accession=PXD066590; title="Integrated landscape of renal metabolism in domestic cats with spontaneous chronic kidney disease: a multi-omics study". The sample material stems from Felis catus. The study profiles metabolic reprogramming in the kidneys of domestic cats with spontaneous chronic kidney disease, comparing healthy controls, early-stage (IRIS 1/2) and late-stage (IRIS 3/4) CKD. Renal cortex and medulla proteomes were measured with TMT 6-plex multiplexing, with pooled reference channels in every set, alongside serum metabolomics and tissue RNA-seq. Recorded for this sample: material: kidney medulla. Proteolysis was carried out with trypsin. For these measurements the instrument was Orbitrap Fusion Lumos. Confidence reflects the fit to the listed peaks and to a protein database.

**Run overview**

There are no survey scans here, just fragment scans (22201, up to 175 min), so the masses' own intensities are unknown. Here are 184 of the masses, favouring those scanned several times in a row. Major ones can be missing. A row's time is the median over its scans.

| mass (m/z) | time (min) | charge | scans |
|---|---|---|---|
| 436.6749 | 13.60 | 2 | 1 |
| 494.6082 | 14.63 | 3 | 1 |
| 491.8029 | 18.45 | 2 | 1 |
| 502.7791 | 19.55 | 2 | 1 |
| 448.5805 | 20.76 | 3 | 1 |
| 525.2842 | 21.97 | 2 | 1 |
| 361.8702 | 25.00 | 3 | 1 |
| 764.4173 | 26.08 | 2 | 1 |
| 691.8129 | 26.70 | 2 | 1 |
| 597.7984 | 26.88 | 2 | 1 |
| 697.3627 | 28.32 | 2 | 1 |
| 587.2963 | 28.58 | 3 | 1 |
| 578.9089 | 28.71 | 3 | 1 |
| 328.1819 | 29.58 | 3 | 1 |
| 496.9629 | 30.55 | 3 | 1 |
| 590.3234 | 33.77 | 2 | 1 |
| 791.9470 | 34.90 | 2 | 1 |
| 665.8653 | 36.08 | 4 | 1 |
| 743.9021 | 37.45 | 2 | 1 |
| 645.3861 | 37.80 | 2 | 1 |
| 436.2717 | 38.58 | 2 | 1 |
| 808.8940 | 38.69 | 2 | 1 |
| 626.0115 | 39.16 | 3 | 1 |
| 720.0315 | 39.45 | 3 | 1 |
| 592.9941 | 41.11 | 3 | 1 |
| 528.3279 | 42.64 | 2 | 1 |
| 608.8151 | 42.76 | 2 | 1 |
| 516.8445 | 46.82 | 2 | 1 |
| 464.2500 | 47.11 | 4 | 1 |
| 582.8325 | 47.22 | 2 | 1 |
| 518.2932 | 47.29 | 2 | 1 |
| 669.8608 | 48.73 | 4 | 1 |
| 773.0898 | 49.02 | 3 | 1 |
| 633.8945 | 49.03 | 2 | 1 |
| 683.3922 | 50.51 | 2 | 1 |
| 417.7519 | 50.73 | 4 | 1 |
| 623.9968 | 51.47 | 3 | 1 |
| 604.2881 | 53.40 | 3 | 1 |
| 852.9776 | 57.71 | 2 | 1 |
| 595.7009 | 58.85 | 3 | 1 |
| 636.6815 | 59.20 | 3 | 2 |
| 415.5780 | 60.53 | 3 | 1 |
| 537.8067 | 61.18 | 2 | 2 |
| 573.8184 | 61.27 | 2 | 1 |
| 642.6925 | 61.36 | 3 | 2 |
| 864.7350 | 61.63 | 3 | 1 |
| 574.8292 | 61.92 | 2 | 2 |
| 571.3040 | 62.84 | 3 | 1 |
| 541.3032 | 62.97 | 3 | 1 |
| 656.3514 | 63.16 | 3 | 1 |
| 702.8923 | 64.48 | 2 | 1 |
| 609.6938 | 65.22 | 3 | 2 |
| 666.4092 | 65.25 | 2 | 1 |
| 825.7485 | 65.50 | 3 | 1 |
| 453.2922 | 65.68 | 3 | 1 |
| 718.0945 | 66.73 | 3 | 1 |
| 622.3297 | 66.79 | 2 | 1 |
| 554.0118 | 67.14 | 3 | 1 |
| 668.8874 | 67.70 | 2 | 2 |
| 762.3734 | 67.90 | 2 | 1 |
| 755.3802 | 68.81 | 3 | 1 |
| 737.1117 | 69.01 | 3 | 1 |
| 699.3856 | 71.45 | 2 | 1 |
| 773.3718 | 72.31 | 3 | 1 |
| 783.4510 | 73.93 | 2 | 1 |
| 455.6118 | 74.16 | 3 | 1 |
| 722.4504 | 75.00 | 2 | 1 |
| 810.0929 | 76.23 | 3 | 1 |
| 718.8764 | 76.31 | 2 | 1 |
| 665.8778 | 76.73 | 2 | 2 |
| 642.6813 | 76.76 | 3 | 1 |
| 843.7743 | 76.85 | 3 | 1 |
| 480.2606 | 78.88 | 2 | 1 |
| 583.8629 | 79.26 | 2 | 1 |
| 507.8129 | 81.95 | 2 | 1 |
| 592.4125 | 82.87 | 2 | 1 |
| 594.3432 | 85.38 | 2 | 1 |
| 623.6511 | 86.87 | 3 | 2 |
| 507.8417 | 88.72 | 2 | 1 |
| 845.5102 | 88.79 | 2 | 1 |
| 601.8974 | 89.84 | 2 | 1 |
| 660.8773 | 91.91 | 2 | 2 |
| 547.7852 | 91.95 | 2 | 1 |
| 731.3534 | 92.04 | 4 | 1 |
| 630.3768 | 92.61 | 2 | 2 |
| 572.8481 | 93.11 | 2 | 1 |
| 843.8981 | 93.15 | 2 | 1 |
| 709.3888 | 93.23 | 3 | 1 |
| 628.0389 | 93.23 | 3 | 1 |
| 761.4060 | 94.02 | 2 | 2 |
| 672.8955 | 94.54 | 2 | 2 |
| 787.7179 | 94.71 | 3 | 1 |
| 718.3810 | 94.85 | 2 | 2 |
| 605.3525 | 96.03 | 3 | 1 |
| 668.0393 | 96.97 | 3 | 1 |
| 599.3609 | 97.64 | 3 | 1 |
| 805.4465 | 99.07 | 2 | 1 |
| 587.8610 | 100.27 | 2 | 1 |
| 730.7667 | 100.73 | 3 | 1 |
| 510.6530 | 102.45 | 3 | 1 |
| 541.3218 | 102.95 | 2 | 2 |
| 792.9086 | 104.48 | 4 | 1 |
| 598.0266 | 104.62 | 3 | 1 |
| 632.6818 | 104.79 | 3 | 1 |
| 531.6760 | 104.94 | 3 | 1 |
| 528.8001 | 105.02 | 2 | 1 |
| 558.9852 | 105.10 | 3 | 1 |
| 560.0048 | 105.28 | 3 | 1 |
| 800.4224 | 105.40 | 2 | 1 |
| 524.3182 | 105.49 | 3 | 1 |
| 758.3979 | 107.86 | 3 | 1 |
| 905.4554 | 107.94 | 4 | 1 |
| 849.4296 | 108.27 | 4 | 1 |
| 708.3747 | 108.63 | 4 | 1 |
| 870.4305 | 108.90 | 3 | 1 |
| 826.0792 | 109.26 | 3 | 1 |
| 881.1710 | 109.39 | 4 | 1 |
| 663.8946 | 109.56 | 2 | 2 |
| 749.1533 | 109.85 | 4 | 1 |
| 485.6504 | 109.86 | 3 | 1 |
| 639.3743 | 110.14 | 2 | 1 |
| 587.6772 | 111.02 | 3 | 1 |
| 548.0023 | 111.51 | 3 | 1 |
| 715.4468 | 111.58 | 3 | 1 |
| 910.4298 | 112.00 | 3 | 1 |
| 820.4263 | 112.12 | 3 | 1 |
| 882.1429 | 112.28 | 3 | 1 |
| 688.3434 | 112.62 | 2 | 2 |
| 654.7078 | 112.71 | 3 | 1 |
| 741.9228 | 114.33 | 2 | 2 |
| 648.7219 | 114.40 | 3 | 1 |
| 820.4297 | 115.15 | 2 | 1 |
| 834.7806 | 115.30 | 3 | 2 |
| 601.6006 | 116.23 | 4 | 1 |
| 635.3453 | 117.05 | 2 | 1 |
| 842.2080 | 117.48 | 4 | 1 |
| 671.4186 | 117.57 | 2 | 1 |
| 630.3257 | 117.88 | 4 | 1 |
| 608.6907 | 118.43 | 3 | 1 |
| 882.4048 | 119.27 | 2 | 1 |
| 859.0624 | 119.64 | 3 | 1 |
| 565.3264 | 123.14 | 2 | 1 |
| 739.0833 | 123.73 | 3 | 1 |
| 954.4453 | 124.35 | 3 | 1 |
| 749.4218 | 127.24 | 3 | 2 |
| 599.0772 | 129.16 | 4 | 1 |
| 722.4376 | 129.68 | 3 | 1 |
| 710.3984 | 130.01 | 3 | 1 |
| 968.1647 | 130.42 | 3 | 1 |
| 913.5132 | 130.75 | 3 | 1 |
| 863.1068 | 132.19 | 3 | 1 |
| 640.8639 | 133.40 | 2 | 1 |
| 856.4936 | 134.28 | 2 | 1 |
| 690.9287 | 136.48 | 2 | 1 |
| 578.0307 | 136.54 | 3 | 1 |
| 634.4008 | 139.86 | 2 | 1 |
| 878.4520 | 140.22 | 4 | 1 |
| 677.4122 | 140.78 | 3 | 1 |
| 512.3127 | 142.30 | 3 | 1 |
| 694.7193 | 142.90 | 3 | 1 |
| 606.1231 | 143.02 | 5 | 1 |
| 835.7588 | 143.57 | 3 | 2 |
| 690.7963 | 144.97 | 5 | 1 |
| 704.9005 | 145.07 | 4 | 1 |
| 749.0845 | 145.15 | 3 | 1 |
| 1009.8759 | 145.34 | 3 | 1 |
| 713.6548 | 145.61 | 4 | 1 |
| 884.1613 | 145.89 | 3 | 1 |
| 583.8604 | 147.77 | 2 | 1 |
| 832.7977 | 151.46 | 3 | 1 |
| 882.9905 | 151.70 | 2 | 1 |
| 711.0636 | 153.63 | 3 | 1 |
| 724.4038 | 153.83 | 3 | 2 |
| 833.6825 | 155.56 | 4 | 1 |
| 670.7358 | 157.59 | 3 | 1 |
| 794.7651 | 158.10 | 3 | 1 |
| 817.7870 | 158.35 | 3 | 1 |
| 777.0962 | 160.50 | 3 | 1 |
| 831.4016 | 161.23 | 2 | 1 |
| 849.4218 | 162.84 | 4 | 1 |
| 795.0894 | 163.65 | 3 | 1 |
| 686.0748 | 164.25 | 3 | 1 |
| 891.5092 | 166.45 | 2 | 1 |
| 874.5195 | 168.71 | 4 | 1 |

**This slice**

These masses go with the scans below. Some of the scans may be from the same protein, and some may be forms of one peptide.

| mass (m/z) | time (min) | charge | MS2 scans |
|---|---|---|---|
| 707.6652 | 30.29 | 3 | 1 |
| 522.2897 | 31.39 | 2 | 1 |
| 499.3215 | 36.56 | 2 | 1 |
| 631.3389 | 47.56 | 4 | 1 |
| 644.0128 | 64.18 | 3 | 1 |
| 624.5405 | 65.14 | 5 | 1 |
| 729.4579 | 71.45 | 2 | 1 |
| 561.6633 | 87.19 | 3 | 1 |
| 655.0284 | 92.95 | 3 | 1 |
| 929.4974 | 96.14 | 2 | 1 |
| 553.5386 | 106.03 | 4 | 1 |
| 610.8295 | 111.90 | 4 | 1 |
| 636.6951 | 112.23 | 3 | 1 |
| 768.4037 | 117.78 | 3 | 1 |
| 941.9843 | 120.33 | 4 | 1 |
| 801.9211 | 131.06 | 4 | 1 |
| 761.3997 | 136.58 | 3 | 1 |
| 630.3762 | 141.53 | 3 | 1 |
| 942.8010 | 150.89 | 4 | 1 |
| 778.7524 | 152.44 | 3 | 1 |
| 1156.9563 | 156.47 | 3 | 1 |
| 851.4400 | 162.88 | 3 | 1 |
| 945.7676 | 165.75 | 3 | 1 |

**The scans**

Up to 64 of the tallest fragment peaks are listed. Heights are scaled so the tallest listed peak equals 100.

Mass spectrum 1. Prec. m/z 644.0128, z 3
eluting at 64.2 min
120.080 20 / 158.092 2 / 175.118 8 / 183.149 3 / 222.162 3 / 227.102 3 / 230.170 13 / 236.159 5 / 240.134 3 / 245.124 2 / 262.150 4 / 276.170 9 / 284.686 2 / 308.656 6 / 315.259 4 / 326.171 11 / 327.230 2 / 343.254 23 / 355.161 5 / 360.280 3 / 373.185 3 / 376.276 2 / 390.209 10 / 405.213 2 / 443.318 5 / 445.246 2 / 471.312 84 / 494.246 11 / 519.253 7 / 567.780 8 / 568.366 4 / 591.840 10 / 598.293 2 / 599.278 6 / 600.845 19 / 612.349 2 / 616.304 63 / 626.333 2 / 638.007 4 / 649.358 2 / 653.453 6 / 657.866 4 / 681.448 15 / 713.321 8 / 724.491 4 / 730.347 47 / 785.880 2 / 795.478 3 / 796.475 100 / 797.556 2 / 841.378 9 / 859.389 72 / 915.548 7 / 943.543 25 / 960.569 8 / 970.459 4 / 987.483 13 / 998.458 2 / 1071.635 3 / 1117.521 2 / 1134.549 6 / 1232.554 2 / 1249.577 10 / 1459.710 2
Ranking: {"LQPLDFK[+229.1629]ENPEQSR": "very high, 99%"}
Fragment matches: 175.118 (y1), 262.150 (y2), 390.209 (y3), 519.253 (y4), 616.304 (y5), 308.656 (y5^2), 730.347 (y6), 859.389 (y7), 1071.635 (b7), 600.845 (b8^2), 657.866 (b9^2), 158.092 (y1-NH3), 245.124 (y2-NH3), 373.185 (y3-NH3), 598.293 (y5-H2O), 599.278 (y5-NH3), 713.321 (y6-NH3), 841.378 (y7-H2O), 591.840 (b8-H2O^2), 649.358 (b9-NH3^2), 638.007 (parent-H2O^3), 227.102 (int(PE)), 326.171 (int(PLD)), 355.161 (int(PEQ)), 120.080 (immonium F), 230.170 (intact tag)

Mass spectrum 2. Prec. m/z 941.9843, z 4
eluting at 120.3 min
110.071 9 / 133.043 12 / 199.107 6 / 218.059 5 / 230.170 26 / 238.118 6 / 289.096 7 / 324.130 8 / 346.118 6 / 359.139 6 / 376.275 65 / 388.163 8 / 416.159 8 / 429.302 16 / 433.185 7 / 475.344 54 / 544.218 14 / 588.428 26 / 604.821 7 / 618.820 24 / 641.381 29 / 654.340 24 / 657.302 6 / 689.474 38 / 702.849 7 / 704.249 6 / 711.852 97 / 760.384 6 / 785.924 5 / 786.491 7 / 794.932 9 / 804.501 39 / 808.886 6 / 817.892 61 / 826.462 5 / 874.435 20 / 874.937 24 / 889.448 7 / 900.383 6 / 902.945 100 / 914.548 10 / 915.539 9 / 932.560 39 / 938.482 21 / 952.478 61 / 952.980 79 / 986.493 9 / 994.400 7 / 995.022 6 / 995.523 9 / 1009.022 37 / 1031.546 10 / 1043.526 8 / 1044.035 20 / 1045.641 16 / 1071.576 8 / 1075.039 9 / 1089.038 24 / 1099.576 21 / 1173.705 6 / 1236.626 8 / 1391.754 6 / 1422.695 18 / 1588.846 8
Ranking: {"K[+229.1629]APDAGGC[+57.0215]LHADPDLGVLC[+57.0215]PTGC[+57.0215]QLQDTLVK[+229.1629]": "high, 85%", "[+229.1629]-KAPDAGGC[+57.0215]LHADPDLGVLC[+57.0215]PTGC[+57.0215]QLQDTLVK[+229.1629]": "very low, 15%"}
The fragments leave the site open.
Fragment matches under the best match: 376.275 (y1), 475.344 (y2), 588.428 (y3), 689.474 (y4), 804.501 (y5), 932.560 (y6), 1045.641 (y7), 1173.705 (y8), 1588.846 (y12), 794.932 (y12^2), 889.448 (y22^3), 429.302 (b2), 641.381 (b4), 826.462 (b7), 986.493 (b8), 1099.576 (b9), 1236.626 (b10), 618.820 (b10^2), 654.340 (b11^2), 1422.695 (b12), 711.852 (b12^2), 760.384 (b13^2), 817.892 (b14^2), 874.435 (b15^2), 902.945 (b16^2), 952.478 (b17^2), 1009.022 (b18^2), 1089.038 (b19^2), 786.491 (y5-H2O), 914.548 (y6-H2O), 915.539 (y6-NH3), 785.924 (y12-H2O^2), 702.849 (b12-H2O^2), 808.886 (b14-H2O^2), 1071.576 (a9), 199.107 (int(PT)), 218.059 (int(GC[+57.0215])), 289.096 (int(C[+57.0215]Q)), 324.130 (int(HAD)), 346.118 (int(GC[+57.0215]Q)), 359.139 (int(C[+57.0215]PT)), 388.163 (int(GGC[+57.0215]L)), 416.159 (int(C[+57.0215]PTG)), 544.218 (int(PTGC[+57.0215]Q)), 657.302 (int(PTGC[+57.0215]QL)), 110.071 (immonium H), 133.043 (immonium C(cam)), 230.170 (intact tag), 874.937 (b15^2 13C), 952.980 (b17^2 13C)

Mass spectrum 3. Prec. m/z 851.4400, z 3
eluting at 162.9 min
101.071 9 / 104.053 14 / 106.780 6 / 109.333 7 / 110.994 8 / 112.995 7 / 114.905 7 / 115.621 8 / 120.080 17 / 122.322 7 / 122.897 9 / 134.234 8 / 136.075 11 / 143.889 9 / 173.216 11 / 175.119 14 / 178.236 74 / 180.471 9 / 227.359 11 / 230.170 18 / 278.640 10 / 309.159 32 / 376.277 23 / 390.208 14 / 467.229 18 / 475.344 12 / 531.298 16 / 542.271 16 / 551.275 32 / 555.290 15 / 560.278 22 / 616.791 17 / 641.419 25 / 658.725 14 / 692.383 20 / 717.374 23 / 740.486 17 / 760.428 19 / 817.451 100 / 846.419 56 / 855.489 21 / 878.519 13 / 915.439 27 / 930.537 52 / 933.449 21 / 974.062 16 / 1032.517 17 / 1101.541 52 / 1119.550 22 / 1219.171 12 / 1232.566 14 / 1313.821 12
Ranking: {"[+229.1629]-EATWESVSMMLQLGGTVIGSAR": "very high, 99%"}
Fragment matches: 175.119 (y1), 390.208 (y4), 760.428 (y8), 817.451 (y9), 930.537 (y10), 531.298 (b3), 717.374 (b4), 846.419 (b5), 933.449 (b6), 1032.517 (b7), 1119.550 (b8), 915.439 (b6-H2O), 1101.541 (b8-H2O), 101.071 (immonium Q), 104.053 (immonium M), 230.170 (intact tag)

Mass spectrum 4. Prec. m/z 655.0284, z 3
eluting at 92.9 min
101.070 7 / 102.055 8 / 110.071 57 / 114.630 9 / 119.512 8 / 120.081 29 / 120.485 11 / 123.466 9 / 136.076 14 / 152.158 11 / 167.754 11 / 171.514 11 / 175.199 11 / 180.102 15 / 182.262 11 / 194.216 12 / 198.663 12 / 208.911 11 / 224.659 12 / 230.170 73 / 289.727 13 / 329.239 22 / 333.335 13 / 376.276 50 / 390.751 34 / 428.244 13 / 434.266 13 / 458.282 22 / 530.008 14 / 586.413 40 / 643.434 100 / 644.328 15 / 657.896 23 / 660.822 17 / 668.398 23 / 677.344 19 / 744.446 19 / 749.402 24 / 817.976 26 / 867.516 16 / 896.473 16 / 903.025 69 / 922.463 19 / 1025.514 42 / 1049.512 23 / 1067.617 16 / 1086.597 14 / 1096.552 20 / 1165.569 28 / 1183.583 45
Ranking: {"[+229.1629]-VEFSGFEASHGPIK[+229.1629]": "very high, 99%"}
Fragment matches: 376.276 (y1), 586.413 (y3), 643.434 (y4), 390.751 (y5^2), 434.266 (y6^2), 329.239 (b1), 458.282 (b2), 749.402 (b5), 896.473 (b6), 1025.514 (b7), 1096.552 (b8), 1183.583 (b9), 660.822 (b10^2), 1165.569 (b9-H2O), 102.055 (immonium E), 110.071 (immonium H), 120.081 (immonium F), 230.170 (intact tag)

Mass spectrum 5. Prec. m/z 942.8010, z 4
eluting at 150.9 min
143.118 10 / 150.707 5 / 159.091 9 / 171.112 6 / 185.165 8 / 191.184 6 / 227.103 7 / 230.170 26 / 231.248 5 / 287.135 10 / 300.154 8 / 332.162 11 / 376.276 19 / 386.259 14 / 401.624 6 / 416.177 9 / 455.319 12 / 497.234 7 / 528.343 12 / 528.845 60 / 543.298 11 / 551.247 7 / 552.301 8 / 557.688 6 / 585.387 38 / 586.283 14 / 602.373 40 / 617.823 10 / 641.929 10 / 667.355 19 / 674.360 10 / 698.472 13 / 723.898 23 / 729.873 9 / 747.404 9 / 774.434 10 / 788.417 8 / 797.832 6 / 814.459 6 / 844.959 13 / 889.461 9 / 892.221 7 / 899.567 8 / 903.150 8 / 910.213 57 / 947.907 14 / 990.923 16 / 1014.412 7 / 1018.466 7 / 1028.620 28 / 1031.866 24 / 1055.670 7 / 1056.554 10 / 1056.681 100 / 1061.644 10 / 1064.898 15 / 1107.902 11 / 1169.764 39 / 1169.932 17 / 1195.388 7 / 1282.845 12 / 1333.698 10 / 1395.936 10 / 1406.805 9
Ranking: {"VAEGTQVLELPFK[+229.1629]GDDITMVLILPK[+229.1629]PEK[+229.1629]": "high, 90%"}
Fragment matches: 376.276 (y1), 602.373 (y3), 1056.681 (y5), 528.845 (y5^2), 1169.764 (y6), 585.387 (y6^2), 1282.845 (y7), 641.929 (y7^2), 1395.936 (y8), 698.472 (y8^2), 910.213 (y18^3), 947.907 (y19^3), 990.923 (y20^3), 1028.620 (y21^3), 1061.644 (y22^3), 171.112 (b2), 300.154 (b3), 586.283 (b6), 143.118 (a2), 227.103 (int(PE)), 287.135 (int(GTQ)), 332.162 (int(TMV)), 416.177 (int(EGTQ)), 455.319 (int(PK[+229.1629])), 774.434 (int(PFK[+229.1629]GD)), 889.461 (int(PFK[+229.1629]GDD)), 230.170 (intact tag)

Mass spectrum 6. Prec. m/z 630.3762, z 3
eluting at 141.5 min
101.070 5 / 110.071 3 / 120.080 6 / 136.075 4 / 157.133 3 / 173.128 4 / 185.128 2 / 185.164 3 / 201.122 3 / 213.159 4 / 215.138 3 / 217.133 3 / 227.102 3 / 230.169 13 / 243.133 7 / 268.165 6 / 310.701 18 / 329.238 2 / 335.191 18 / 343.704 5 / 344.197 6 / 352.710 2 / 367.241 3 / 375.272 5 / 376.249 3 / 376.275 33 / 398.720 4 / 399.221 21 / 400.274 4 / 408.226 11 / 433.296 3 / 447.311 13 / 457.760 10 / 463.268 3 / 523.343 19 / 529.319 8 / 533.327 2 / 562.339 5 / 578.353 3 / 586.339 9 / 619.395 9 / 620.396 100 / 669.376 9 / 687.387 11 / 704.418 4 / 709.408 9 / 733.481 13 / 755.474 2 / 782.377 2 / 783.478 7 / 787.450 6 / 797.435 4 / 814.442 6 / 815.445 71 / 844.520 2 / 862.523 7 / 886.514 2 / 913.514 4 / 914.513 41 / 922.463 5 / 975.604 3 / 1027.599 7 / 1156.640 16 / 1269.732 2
Ranking: {"[+229.1629]-VAEGTQVLELPFK[+229.1629]": "very high, 99%"}
Fragment matches: 376.275 (y1), 523.343 (y2), 620.396 (y3), 310.701 (y3^2), 733.481 (y4), 367.241 (y4^2), 862.523 (y5), 975.604 (y6), 329.238 (b1), 400.274 (b2), 529.319 (b3), 586.339 (b4), 687.387 (b5), 815.445 (b6), 914.513 (b7), 1027.599 (b8), 1156.640 (b9), 1269.732 (b10), 844.520 (y5-H2O), 669.376 (b5-H2O), 797.435 (b6-H2O), 787.450 (a6), 886.514 (a7), 185.164 (int(VL-CO)), 213.159 (int(VL)), 215.138 (int(LE-CO)), 243.133 (int(LE)), 101.070 (immonium Q), 120.080 (immonium F), 230.169 (intact tag)

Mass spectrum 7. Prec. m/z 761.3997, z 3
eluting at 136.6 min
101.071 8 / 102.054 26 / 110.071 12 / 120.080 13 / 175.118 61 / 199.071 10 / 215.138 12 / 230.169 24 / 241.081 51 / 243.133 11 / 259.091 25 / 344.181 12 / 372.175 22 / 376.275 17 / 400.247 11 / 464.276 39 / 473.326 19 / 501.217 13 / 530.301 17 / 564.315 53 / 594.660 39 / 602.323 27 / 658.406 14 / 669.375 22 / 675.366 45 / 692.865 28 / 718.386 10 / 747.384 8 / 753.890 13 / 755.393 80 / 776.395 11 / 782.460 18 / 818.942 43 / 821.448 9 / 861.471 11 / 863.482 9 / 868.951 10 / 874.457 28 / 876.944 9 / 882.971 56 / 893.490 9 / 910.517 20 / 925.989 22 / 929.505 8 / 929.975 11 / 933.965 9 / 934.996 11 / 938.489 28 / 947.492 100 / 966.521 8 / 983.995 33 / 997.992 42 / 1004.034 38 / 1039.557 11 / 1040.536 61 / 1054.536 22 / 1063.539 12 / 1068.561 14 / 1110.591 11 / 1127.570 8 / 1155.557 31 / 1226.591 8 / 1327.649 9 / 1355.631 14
Ranking: {"[+42.0106]-SELEQLRQEAEQLRNQIR": "very high, 99%"}
Fragment matches: 175.118 (y1), 530.301 (y4), 400.247 (y6^2), 464.276 (y7^2), 564.315 (y9^2), 692.865 (y11^2), 675.366 (y16^3), 718.386 (y17^3), 259.091 (b2), 372.175 (b3), 501.217 (b4), 1155.557 (b9), 1226.591 (b10), 1355.631 (b11), 876.944 (b14^2), 933.965 (b15^2), 997.992 (b16^2), 1054.536 (b17^2), 669.375 (y5-NH3), 782.460 (y6-NH3), 910.517 (y7-NH3), 1039.557 (y8-NH3), 1110.591 (y9-NH3), 818.942 (y13-NH3^2), 882.971 (y14-NH3^2), 947.492 (y15-NH3^2), 1004.034 (y16-NH3^2), 1068.561 (y17-NH3^2), 241.081 (b2-H2O), 102.054 (a1), 344.181 (a3), 1127.570 (a9), 1327.649 (a11), 755.393 (parent-H2O^3), 215.138 (int(EL-CO)), 243.133 (int(EL)), 101.071 (immonium Q)

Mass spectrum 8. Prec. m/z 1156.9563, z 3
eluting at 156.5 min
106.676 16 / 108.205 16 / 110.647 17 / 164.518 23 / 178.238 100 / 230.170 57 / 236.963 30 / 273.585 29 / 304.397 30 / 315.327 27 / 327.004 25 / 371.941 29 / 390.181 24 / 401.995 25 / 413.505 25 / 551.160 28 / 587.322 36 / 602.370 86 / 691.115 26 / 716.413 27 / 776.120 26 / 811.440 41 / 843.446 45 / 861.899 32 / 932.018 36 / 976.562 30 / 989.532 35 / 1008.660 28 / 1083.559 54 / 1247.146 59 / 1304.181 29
Ranking: {"[+229.1629]-IEDSFSVK[+229.1629]EQLQDMGLVDLFNPEK[+229.1629]": "high, 90%"}
Fragment matches: 602.370 (y3), 716.413 (y4), 976.562 (y6), 587.322 (b3), 811.440 (b10^2), 932.018 (b12^2), 989.532 (b13^2), 1083.559 (b15^2), 1247.146 (b18^2), 230.170 (intact tag)

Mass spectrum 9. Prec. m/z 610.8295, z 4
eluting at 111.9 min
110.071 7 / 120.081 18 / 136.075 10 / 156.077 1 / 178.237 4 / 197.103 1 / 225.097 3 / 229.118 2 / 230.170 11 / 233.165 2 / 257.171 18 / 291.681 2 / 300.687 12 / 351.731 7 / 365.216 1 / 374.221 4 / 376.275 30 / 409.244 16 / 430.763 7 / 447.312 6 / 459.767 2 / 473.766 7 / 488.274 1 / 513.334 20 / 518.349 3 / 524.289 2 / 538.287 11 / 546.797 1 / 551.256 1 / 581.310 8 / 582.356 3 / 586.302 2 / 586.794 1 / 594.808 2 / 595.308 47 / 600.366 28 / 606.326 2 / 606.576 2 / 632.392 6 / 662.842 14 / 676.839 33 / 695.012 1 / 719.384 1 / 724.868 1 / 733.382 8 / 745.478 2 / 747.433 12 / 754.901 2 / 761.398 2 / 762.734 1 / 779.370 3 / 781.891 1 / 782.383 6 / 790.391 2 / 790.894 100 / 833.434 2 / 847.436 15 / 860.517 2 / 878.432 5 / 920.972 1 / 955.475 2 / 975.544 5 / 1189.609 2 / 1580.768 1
Ranking: {"[+229.1629]-K[+229.1629]DDEENYLDLFSHK[+229.1629]": "very high, 99%"}
Fragment matches: 376.275 (y1), 513.334 (y2), 257.171 (y2^2), 600.366 (y3), 300.687 (y3^2), 747.433 (y4), 374.221 (y4^2), 860.517 (y5), 430.763 (y5^2), 975.544 (y6), 488.274 (y6^2), 351.731 (b2^2), 409.244 (b3^2), 473.766 (b4^2), 538.287 (b5^2), 1189.609 (b6), 595.308 (b6^2), 676.839 (b7^2), 733.382 (b8^2), 790.894 (b9^2), 847.436 (b10^2), 920.972 (b11^2), 582.356 (y3-H2O), 291.681 (y3-H2O^2), 365.216 (y4-H2O^2), 586.302 (b6-H2O^2), 586.794 (b6-NH3^2), 724.868 (b8-NH3^2), 781.891 (b9-H2O^2), 782.383 (b9-NH3^2), 955.475 (b12-H2O^2), 606.326 (parent-H2O^4), 606.576 (parent-NH3^4), 197.103 (int(SH-CO)), 225.097 (int(SH)), 229.118 (int(LD)), 110.071 (immonium H), 120.081 (immonium F), 136.075 (immonium Y), 230.170 (intact tag)

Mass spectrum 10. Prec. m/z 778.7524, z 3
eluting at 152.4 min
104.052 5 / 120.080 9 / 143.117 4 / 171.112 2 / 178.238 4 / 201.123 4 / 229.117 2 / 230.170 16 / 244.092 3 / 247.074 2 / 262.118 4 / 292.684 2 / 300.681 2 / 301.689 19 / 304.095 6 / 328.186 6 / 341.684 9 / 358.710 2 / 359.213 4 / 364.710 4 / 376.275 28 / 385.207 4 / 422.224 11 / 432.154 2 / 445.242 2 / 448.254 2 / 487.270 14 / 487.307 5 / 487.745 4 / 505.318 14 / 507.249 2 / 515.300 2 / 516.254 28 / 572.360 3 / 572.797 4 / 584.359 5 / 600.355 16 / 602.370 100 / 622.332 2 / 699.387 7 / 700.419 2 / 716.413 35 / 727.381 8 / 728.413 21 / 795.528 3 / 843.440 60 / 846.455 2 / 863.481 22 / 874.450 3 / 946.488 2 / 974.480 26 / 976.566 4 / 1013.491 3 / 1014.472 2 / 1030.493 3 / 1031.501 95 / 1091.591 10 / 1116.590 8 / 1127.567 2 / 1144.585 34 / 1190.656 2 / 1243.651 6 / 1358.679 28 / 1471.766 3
Against scan 8, this peptide measures about 1134.61 Da lighter. The peaks in common include scan 8's y3, y4 and y6.
Ranking: {"[+229.1629]-EQLQDMGLVDLFNPEK[+229.1629]": "very high, 99%"}
Fragment matches: 376.275 (y1), 505.318 (y2), 602.370 (y3), 301.689 (y3^2), 716.413 (y4), 358.710 (y4^2), 863.481 (y5), 976.566 (y6), 1091.591 (y7), 1190.656 (y8), 359.213 (b1), 487.270 (b2), 600.355 (b3), 728.413 (b4), 843.440 (b5), 974.480 (b6), 1031.501 (b7), 1144.585 (b8), 1243.651 (b9), 1358.679 (b10), 1471.766 (b11), 487.307 (y2-H2O), 584.359 (y3-H2O), 292.684 (y3-H2O^2), 699.387 (y4-NH3), 846.455 (y5-NH3), 1013.491 (b7-H2O), 1014.472 (b7-NH3), 1127.567 (b8-NH3), 572.360 (a3), 700.419 (a4), 946.488 (a6), 1116.590 (a8), 143.117 (int(GL-CO)), 171.112 (int(GL)), 201.123 (int(DL-CO)), 229.117 (int(DL)), 244.092 (int(QD)), 247.074 (int(DM)), 262.118 (int(FN)), 304.095 (int(DMG)), 328.186 (int(LVD)), 385.207 (int(GLVD)), 432.154 (int(QDMG)), 104.052 (immonium M), 120.080 (immonium F), 230.170 (intact tag)

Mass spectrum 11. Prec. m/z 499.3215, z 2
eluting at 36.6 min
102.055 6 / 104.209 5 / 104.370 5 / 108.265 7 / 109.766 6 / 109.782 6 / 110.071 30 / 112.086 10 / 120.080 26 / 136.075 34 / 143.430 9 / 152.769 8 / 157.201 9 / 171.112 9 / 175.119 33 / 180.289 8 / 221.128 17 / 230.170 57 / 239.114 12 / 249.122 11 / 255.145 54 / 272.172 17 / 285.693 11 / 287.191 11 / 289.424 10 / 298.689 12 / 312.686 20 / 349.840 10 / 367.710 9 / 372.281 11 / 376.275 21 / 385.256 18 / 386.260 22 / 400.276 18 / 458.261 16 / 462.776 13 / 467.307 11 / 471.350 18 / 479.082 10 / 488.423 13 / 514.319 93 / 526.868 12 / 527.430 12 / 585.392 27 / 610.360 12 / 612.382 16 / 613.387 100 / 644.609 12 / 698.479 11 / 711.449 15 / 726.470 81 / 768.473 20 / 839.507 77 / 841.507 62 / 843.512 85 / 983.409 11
Ranking: {"[+229.1629]-GVQVLPR": "very high, 99%"}
Fragment matches: 175.119 (y1), 272.172 (y2), 385.256 (y3), 612.382 (y5), 711.449 (y6), 287.191 (b1), 386.260 (b2), 514.319 (b3), 613.387 (b4), 726.470 (b5), 255.145 (y2-NH3), 585.392 (a4), 698.479 (a5), 112.086 (immonium R-NH3), 230.170 (intact tag)

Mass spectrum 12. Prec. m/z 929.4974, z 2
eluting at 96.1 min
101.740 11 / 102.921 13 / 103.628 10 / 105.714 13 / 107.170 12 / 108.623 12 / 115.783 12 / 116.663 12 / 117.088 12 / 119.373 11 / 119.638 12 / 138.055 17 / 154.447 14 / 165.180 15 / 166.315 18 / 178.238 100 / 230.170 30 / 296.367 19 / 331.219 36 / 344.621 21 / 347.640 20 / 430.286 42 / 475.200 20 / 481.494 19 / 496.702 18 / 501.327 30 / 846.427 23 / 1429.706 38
Ranking: {"[+229.1629]-TVAAC[+57.0215]NLPIVTGPC[+57.0215]R": "high, 90%"}
Fragment matches: 331.219 (b1), 430.286 (b2), 501.327 (b3), 846.427 (b6), 230.170 (intact tag)

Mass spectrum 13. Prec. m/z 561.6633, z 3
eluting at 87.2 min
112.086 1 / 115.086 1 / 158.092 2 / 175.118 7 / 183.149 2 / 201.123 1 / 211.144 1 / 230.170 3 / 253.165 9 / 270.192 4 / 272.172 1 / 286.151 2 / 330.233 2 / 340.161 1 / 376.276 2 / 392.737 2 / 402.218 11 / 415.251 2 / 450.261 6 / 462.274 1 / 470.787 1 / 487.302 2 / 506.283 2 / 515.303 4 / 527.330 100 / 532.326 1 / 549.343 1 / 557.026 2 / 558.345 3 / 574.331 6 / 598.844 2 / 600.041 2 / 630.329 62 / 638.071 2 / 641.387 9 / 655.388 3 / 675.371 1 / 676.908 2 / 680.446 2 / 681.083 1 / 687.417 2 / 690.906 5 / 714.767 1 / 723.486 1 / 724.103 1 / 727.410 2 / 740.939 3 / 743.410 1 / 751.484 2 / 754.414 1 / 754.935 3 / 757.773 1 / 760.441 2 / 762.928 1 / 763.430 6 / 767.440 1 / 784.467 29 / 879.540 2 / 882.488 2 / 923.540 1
Ranking: {"[+229.1629]-GDIDLRPISLAQR": "very high, 99%"}
Fragment matches: 175.118 (y1), 487.302 (y4), 574.331 (y5), 687.417 (y6), 784.467 (y7), 392.737 (y7^2), 470.787 (y8^2), 527.330 (y9^2), 641.387 (y11^2), 402.218 (b2), 515.303 (b3), 630.329 (b4), 743.410 (b5), 450.261 (b6^2), 598.844 (b9^2), 655.388 (b10^2), 690.906 (b11^2), 754.935 (b12^2), 158.092 (y1-NH3), 286.151 (y2-NH3), 767.440 (y7-NH3), 923.540 (y8-NH3), 462.274 (y8-NH3^2), 882.488 (b6-NH3), 183.149 (int(PI-CO)), 201.123 (int(IS)), 211.144 (int(PI)), 270.192 (int(LR)), 112.086 (immonium R-NH3), 230.170 (intact tag)

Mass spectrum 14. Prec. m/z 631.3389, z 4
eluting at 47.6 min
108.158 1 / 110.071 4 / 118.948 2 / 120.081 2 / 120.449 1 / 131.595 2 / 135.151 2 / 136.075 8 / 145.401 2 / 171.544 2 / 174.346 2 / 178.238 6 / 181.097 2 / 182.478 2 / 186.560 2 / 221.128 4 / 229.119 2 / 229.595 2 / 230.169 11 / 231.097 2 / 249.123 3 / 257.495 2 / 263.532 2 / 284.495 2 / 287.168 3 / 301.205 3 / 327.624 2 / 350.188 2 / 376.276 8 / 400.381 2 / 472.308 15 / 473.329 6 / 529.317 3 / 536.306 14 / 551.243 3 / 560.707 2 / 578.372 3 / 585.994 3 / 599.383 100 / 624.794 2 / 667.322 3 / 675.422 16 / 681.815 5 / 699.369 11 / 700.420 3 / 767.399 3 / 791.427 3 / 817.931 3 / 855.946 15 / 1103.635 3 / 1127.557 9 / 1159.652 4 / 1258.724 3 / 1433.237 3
Ranking: {"K[+229.1629]NLDSTTVAVHGEEIYC[+57.0215]K[+229.1629]": "high, 95%", "[+229.1629]-KNLDSTTVAVHGEEIYC[+57.0215]K[+229.1629]": "very low, 5%"}
The fragments leave the site open.
Fragment matches under the best match: 376.276 (y1), 536.306 (y2), 699.369 (y3), 350.188 (y3^2), 1127.557 (y7), 767.399 (y11^2), 817.931 (y12^2), 472.308 (b2), 700.420 (b4), 1159.652 (b9), 1258.724 (b10), 791.427 (b13^2), 855.946 (b14^2), 110.071 (immonium H), 136.075 (immonium Y), 230.169 (intact tag)

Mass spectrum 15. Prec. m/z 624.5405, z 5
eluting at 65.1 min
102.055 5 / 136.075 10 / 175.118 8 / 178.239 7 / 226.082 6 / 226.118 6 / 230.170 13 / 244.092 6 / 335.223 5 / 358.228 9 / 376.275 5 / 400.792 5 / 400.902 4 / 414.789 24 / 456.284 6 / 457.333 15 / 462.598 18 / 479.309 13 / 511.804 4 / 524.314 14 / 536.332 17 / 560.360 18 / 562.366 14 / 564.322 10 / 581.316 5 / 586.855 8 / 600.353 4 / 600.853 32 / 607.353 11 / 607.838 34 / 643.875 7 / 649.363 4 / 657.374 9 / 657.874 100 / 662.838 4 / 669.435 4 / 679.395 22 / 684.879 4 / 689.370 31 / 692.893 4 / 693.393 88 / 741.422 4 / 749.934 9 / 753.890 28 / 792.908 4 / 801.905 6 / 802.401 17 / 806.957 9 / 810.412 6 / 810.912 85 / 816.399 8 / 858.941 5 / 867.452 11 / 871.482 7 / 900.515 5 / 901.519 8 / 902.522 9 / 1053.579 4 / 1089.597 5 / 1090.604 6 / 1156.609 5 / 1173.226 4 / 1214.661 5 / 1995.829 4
Ranking: {"[+229.1629]-QIK[+229.1629]ENENAINEYSSELEK[+229.1629]HR": "very high, 99%"}
Fragment matches: 175.118 (y1), 669.435 (y3), 335.223 (y3^2), 456.284 (y5^2), 564.322 (y7^2), 1214.661 (y8), 607.838 (y8^2), 689.370 (y9^2), 753.890 (y10^2), 810.912 (y11^2), 867.452 (y12^2), 358.228 (b1), 414.789 (b3^2), 479.309 (b4^2), 536.332 (b5^2), 600.853 (b6^2), 657.874 (b7^2), 693.393 (b8^2), 749.934 (b9^2), 806.957 (b10^2), 871.482 (b11^2), 511.804 (y6-H2O^2), 801.905 (y11-H2O^2), 802.401 (y11-NH3^2), 858.941 (y12-NH3^2), 649.363 (b7-NH3^2), 684.879 (b8-NH3^2), 741.422 (b9-NH3^2), 226.082 (int(EN-H2O)), 244.092 (int(EN)), 102.055 (immonium E), 136.075 (immonium Y), 230.170 (intact tag)

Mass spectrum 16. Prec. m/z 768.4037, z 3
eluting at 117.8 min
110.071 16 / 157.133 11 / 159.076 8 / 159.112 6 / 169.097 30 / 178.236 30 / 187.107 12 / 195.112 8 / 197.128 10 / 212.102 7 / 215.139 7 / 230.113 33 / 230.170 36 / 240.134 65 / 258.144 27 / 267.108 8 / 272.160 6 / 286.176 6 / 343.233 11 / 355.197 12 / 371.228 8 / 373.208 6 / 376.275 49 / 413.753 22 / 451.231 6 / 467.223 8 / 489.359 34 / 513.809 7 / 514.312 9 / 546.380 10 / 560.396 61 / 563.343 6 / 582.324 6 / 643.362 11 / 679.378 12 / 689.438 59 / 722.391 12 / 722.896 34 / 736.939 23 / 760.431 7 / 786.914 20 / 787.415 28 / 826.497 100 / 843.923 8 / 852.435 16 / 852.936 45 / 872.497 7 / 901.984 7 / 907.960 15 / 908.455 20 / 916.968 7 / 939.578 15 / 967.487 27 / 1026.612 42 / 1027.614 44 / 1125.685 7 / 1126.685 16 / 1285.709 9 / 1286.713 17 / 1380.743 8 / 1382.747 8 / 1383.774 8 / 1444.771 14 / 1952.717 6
Ranking: {"VSALTQMESAC[+57.0215]VSIHEALK[+229.1629]": "very high, 99%"}
Fragment matches: 376.275 (y1), 489.359 (y2), 560.396 (y3), 689.438 (y4), 826.497 (y5), 413.753 (y5^2), 939.578 (y6), 1026.612 (y7), 513.809 (y7^2), 1125.685 (y8), 563.343 (y8^2), 1285.709 (y9), 643.362 (y9^2), 722.391 (y11^2), 786.914 (y12^2), 852.435 (y13^2), 187.107 (b2), 258.144 (b3), 371.228 (b4), 843.923 (y13-NH3^2), 169.097 (b2-H2O), 240.134 (b3-H2O), 582.324 (b6-H2O), 159.112 (a2), 343.233 (a4), 159.076 (int(SA)), 197.128 (int(LT-H2O)), 212.102 (int(TQ-H2O)), 215.139 (int(LT)), 230.113 (int(TQ)), 267.108 (int(HE)), 272.160 (int(SAL)), 286.176 (int(ALT)), 373.208 (int(SALT)), 451.231 (int(IHEA)), 467.223 (int(SIHE)), 110.071 (immonium H), 230.170 (intact tag), 514.312 (y7^2 13C), 787.415 (y12^2 13C), 1027.614 (y7 13C)

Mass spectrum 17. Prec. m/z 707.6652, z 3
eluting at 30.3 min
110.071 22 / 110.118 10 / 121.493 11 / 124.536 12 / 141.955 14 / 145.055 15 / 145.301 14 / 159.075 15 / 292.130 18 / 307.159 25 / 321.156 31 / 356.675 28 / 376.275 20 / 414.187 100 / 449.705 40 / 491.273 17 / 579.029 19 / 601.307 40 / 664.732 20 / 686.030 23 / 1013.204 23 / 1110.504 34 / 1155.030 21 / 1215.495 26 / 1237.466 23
Ranking: {"[+229.1629]-GGC[+57.0215]HADALC[+57.0215]SYVGPGQSR": "high, 90%"}
Fragment matches: 601.307 (y6), 1110.504 (y10), 321.156 (b4^2), 356.675 (b5^2), 414.187 (b6^2), 449.705 (b7^2), 110.071 (immonium H)

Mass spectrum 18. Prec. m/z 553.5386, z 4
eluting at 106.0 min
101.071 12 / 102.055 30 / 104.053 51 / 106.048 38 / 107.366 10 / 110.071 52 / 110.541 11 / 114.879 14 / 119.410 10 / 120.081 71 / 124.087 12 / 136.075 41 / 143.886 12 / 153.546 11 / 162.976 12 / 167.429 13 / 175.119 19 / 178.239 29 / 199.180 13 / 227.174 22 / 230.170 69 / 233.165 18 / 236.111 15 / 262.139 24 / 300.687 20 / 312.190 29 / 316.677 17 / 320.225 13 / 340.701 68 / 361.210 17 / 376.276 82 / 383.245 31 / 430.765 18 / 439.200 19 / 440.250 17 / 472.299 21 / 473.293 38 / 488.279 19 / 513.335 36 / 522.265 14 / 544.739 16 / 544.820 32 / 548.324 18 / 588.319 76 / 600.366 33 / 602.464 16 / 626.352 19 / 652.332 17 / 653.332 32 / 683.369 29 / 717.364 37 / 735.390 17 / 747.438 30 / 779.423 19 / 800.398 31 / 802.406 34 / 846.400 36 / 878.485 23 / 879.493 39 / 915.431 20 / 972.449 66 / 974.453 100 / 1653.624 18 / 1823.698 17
Relative to scan 9, the neutral mass is about 229.16 Da lighter. Shared peaks include scan 9's y1, y2, y3, y3^2, y4, y5^2 and y6^2.
Ranking: {"K[+229.1629]DDEENYLDLFSHK[+229.1629]": "very high, 99%"}
Fragment matches: 376.276 (y1), 513.335 (y2), 600.366 (y3), 300.687 (y3^2), 747.438 (y4), 430.765 (y5^2), 488.279 (y6^2), 544.820 (y7^2), 626.352 (y8^2), 683.369 (y9^2), 473.293 (b2), 588.319 (b3), 717.364 (b4), 846.400 (b5), 102.055 (immonium E), 110.071 (immonium H), 120.081 (immonium F), 136.075 (immonium Y), 230.170 (intact tag)

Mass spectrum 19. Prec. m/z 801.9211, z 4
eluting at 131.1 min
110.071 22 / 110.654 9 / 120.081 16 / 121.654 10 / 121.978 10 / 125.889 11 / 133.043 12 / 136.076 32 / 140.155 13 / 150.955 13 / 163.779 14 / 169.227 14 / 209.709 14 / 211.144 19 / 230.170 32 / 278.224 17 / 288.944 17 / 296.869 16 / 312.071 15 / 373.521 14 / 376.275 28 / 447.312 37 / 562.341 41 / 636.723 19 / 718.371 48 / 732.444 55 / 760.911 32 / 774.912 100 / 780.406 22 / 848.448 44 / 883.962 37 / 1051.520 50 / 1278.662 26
Ranking: {"[+229.1629]-HLVGGERDPMNLFAYGDVDGVGIDAK[+229.1629] via the M+1 peak": "high, 90%"}
Fragment matches: 376.275 (y1), 447.312 (y2), 562.341 (y3), 732.444 (y5), 718.371 (b11^2), 774.912 (b12^2), 848.448 (b13^2), 883.962 (b14^2), 1051.520 (b17^2), 110.071 (immonium H), 120.081 (immonium F), 136.076 (immonium Y), 230.170 (intact tag)

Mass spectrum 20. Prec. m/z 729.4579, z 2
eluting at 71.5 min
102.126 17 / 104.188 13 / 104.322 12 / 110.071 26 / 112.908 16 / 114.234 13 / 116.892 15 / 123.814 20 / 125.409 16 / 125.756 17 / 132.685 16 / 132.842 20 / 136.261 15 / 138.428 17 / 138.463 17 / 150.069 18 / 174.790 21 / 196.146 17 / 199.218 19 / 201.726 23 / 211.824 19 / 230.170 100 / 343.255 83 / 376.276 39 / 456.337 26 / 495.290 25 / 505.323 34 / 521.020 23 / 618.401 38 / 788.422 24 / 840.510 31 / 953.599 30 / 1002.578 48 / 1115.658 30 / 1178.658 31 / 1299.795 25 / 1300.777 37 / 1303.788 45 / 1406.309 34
Ranking: {"[+229.1629]-LIQQQLEK[+229.1629]": "very high, 98%"}
Fragment matches: 376.276 (y1), 505.323 (y2), 618.401 (y3), 1002.578 (y6), 1115.658 (y7), 343.255 (b1), 456.337 (b2), 840.510 (b5), 953.599 (b6), 230.170 (intact tag)

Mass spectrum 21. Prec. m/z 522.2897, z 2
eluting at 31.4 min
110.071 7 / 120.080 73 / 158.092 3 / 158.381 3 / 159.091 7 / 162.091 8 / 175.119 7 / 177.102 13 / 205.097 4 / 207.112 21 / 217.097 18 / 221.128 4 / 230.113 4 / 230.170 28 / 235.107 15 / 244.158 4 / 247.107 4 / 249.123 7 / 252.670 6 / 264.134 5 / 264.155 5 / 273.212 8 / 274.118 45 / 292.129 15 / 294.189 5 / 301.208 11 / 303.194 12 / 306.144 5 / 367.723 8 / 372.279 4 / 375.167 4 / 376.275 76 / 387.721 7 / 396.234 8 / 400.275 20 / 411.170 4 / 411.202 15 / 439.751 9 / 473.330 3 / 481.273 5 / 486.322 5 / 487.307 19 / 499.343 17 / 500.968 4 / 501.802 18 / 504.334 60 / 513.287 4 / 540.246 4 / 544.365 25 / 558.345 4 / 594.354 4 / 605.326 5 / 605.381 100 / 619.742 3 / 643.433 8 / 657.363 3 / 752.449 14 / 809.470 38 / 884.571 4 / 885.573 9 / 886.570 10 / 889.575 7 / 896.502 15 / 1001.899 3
Ranking: {"FSGFTQK[+229.1629]": "very high, 99%"}
Fragment matches: 376.275 (y1), 504.334 (y2), 605.381 (y3), 752.449 (y4), 809.470 (y5), 896.502 (y6), 235.107 (b2), 292.129 (b3), 540.246 (b5), 486.322 (y2-H2O), 487.307 (y2-NH3), 367.723 (y4-H2O^2), 396.234 (y5-H2O^2), 439.751 (y6-H2O^2), 217.097 (b2-H2O), 274.118 (b3-H2O), 207.112 (a2), 264.134 (a3), 513.287 (parent-H2O^2), 177.102 (int(GF-CO)), 205.097 (int(GF)), 221.128 (int(FT-CO)), 230.113 (int(TQ)), 249.123 (int(FT)), 306.144 (int(GFT)), 120.080 (immonium F), 230.170 (intact tag)

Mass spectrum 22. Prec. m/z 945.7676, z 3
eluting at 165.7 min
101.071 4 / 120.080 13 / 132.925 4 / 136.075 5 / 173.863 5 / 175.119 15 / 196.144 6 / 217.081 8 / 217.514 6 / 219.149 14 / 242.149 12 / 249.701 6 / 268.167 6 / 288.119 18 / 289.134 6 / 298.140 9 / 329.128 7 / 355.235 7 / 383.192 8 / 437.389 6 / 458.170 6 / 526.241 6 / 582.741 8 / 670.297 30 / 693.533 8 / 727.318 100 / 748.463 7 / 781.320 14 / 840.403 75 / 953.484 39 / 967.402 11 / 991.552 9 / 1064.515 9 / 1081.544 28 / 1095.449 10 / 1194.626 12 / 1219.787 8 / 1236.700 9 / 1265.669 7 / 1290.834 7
Ranking: {"VFSSEC[+57.0215]AWQC[+57.0215]VSEALQILGGSGYMR": "very high, 99%"}
Fragment matches: 175.119 (y1), 526.241 (y4), 670.297 (y6), 727.318 (y7), 840.403 (y8), 953.484 (y9), 1081.544 (y10), 1194.626 (y11), 1265.669 (y12), 781.320 (b7), 967.402 (b8), 1095.449 (b9), 289.134 (y2-NH3), 298.140 (y5-H2O^2), 1064.515 (y10-NH3), 219.149 (a2), 217.081 (int(SE)), 242.149 (int(LQ)), 288.119 (int(SEA)), 355.235 (int(LQI)), 101.071 (immonium Q), 120.080 (immonium F), 136.075 (immonium Y)

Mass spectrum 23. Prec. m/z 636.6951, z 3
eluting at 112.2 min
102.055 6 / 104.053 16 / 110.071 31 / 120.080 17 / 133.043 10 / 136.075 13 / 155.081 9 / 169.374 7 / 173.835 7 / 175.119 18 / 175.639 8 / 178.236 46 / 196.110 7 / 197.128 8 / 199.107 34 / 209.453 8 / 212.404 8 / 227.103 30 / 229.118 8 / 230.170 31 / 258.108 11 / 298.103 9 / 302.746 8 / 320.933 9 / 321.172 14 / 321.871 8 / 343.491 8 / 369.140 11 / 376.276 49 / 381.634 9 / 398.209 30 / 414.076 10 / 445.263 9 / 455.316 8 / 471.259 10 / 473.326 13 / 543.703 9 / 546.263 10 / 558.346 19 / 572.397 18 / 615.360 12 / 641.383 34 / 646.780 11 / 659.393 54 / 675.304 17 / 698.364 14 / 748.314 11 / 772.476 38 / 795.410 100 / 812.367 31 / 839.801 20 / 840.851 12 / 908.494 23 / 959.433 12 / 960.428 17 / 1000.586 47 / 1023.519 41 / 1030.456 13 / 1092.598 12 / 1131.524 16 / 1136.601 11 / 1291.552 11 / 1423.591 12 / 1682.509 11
Ranking: {"[+229.1629]-GASLTLIDLPGHESLR": "very high, 99%"}
Fragment matches: 175.119 (y1), 321.172 (y5^2), 698.364 (y6), 795.410 (y7), 398.209 (y7^2), 908.494 (y8), 1023.519 (y9), 1136.601 (y10), 445.263 (b3), 558.346 (b4), 659.393 (b5), 772.476 (b6), 1000.586 (b8), 641.383 (b5-H2O), 155.081 (int(PG)), 229.118 (int(ID)), 102.055 (immonium E), 110.071 (immonium H), 230.170 (intact tag)

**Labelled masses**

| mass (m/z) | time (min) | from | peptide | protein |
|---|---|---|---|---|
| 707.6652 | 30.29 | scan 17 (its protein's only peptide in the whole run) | [+229.1629]-GGC[+57.0215]HADALC[+57.0215]SYVGPGQSR | STAB1 (rests on one peptide) |
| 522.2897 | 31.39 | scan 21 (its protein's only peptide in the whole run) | FSGFTQK[+229.1629] | COX7A2L (rests on one peptide) |
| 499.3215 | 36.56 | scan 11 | [+229.1629]-GVQVLPR | GPHN |
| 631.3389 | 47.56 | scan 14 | K[+229.1629]NLDSTTVAVHGEEIYC[+57.0215]K[+229.1629] (site uncertain) | CSRP1 |
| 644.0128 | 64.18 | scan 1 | LQPLDFK[+229.1629]ENPEQSR | SERPINC1 |
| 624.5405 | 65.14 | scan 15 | [+229.1629]-QIK[+229.1629]ENENAINEYSSELEK[+229.1629]HR | FGB |
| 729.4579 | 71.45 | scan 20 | [+229.1629]-LIQQQLEK[+229.1629] | SRPRB |
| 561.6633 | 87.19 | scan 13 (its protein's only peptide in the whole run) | [+229.1629]-GDIDLRPISLAQR | TNKS1BP1 (rests on one peptide) |
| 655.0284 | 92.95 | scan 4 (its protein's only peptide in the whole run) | [+229.1629]-VEFSGFEASHGPIK[+229.1629] | PTPRJ (rests on one peptide) |
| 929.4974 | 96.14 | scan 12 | [+229.1629]-TVAAC[+57.0215]NLPIVTGPC[+57.0215]R | AMBP |
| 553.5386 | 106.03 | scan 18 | K[+229.1629]DDEENYLDLFSHK[+229.1629] | KHDRBS1 |
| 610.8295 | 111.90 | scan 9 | [+229.1629]-K[+229.1629]DDEENYLDLFSHK[+229.1629] | KHDRBS1 |
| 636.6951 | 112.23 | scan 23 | [+229.1629]-GASLTLIDLPGHESLR | SRPRB |
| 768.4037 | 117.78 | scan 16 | VSALTQMESAC[+57.0215]VSIHEALK[+229.1629] | TMED7 |
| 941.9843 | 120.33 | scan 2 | K[+229.1629]APDAGGC[+57.0215]LHADPDLGVLC[+57.0215]PTGC[+57.0215]QLQDTLVK[+229.1629] (site uncertain) | FGB |
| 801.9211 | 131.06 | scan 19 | [+229.1629]-HLVGGERDPMNLFAYGDVDGVGIDAK[+229.1629] via the M+1 peak | NHLRC2 |
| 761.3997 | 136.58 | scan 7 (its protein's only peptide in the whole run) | [+42.0106]-SELEQLRQEAEQLRNQIR | GNB2 (rests on one peptide) |
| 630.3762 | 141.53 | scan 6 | [+229.1629]-VAEGTQVLELPFK[+229.1629] | SERPINC1 |
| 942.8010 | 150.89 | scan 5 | VAEGTQVLELPFK[+229.1629]GDDITMVLILPK[+229.1629]PEK[+229.1629] | SERPINC1 |
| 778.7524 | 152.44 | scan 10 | [+229.1629]-EQLQDMGLVDLFNPEK[+229.1629] | SERPINC1 |
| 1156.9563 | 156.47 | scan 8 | [+229.1629]-IEDSFSVK[+229.1629]EQLQDMGLVDLFNPEK[+229.1629] | SERPINC1 |
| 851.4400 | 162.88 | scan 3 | [+229.1629]-EATWESVSMMLQLGGTVIGSAR | PFKM |
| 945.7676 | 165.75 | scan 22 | VFSSEC[+57.0215]AWQC[+57.0215]VSEALQILGGSGYMR | ACAD9 |

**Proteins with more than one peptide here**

- Scans 1, 5, 6, 8 and 10: 5 peptides of Serpin family C member 1 (SERPINC1, A0ABI7WBH0). These scans cover residues 202-215, 295-322 and 357-380 of its 449 residues.
- Scans 2 and 15: 2 peptides of Fibrinogen beta chain (FGB, A0ABI7Z0Z5). These scans cover residues 128-158 and 201-220 of its 531 residues.
- Scans 20 and 23: 2 peptides of Signal recognition particle receptor subunit beta (SRPRB, A0ABI7XYM7). These scans cover residues 135-150 and 217-224 of its 296 residues.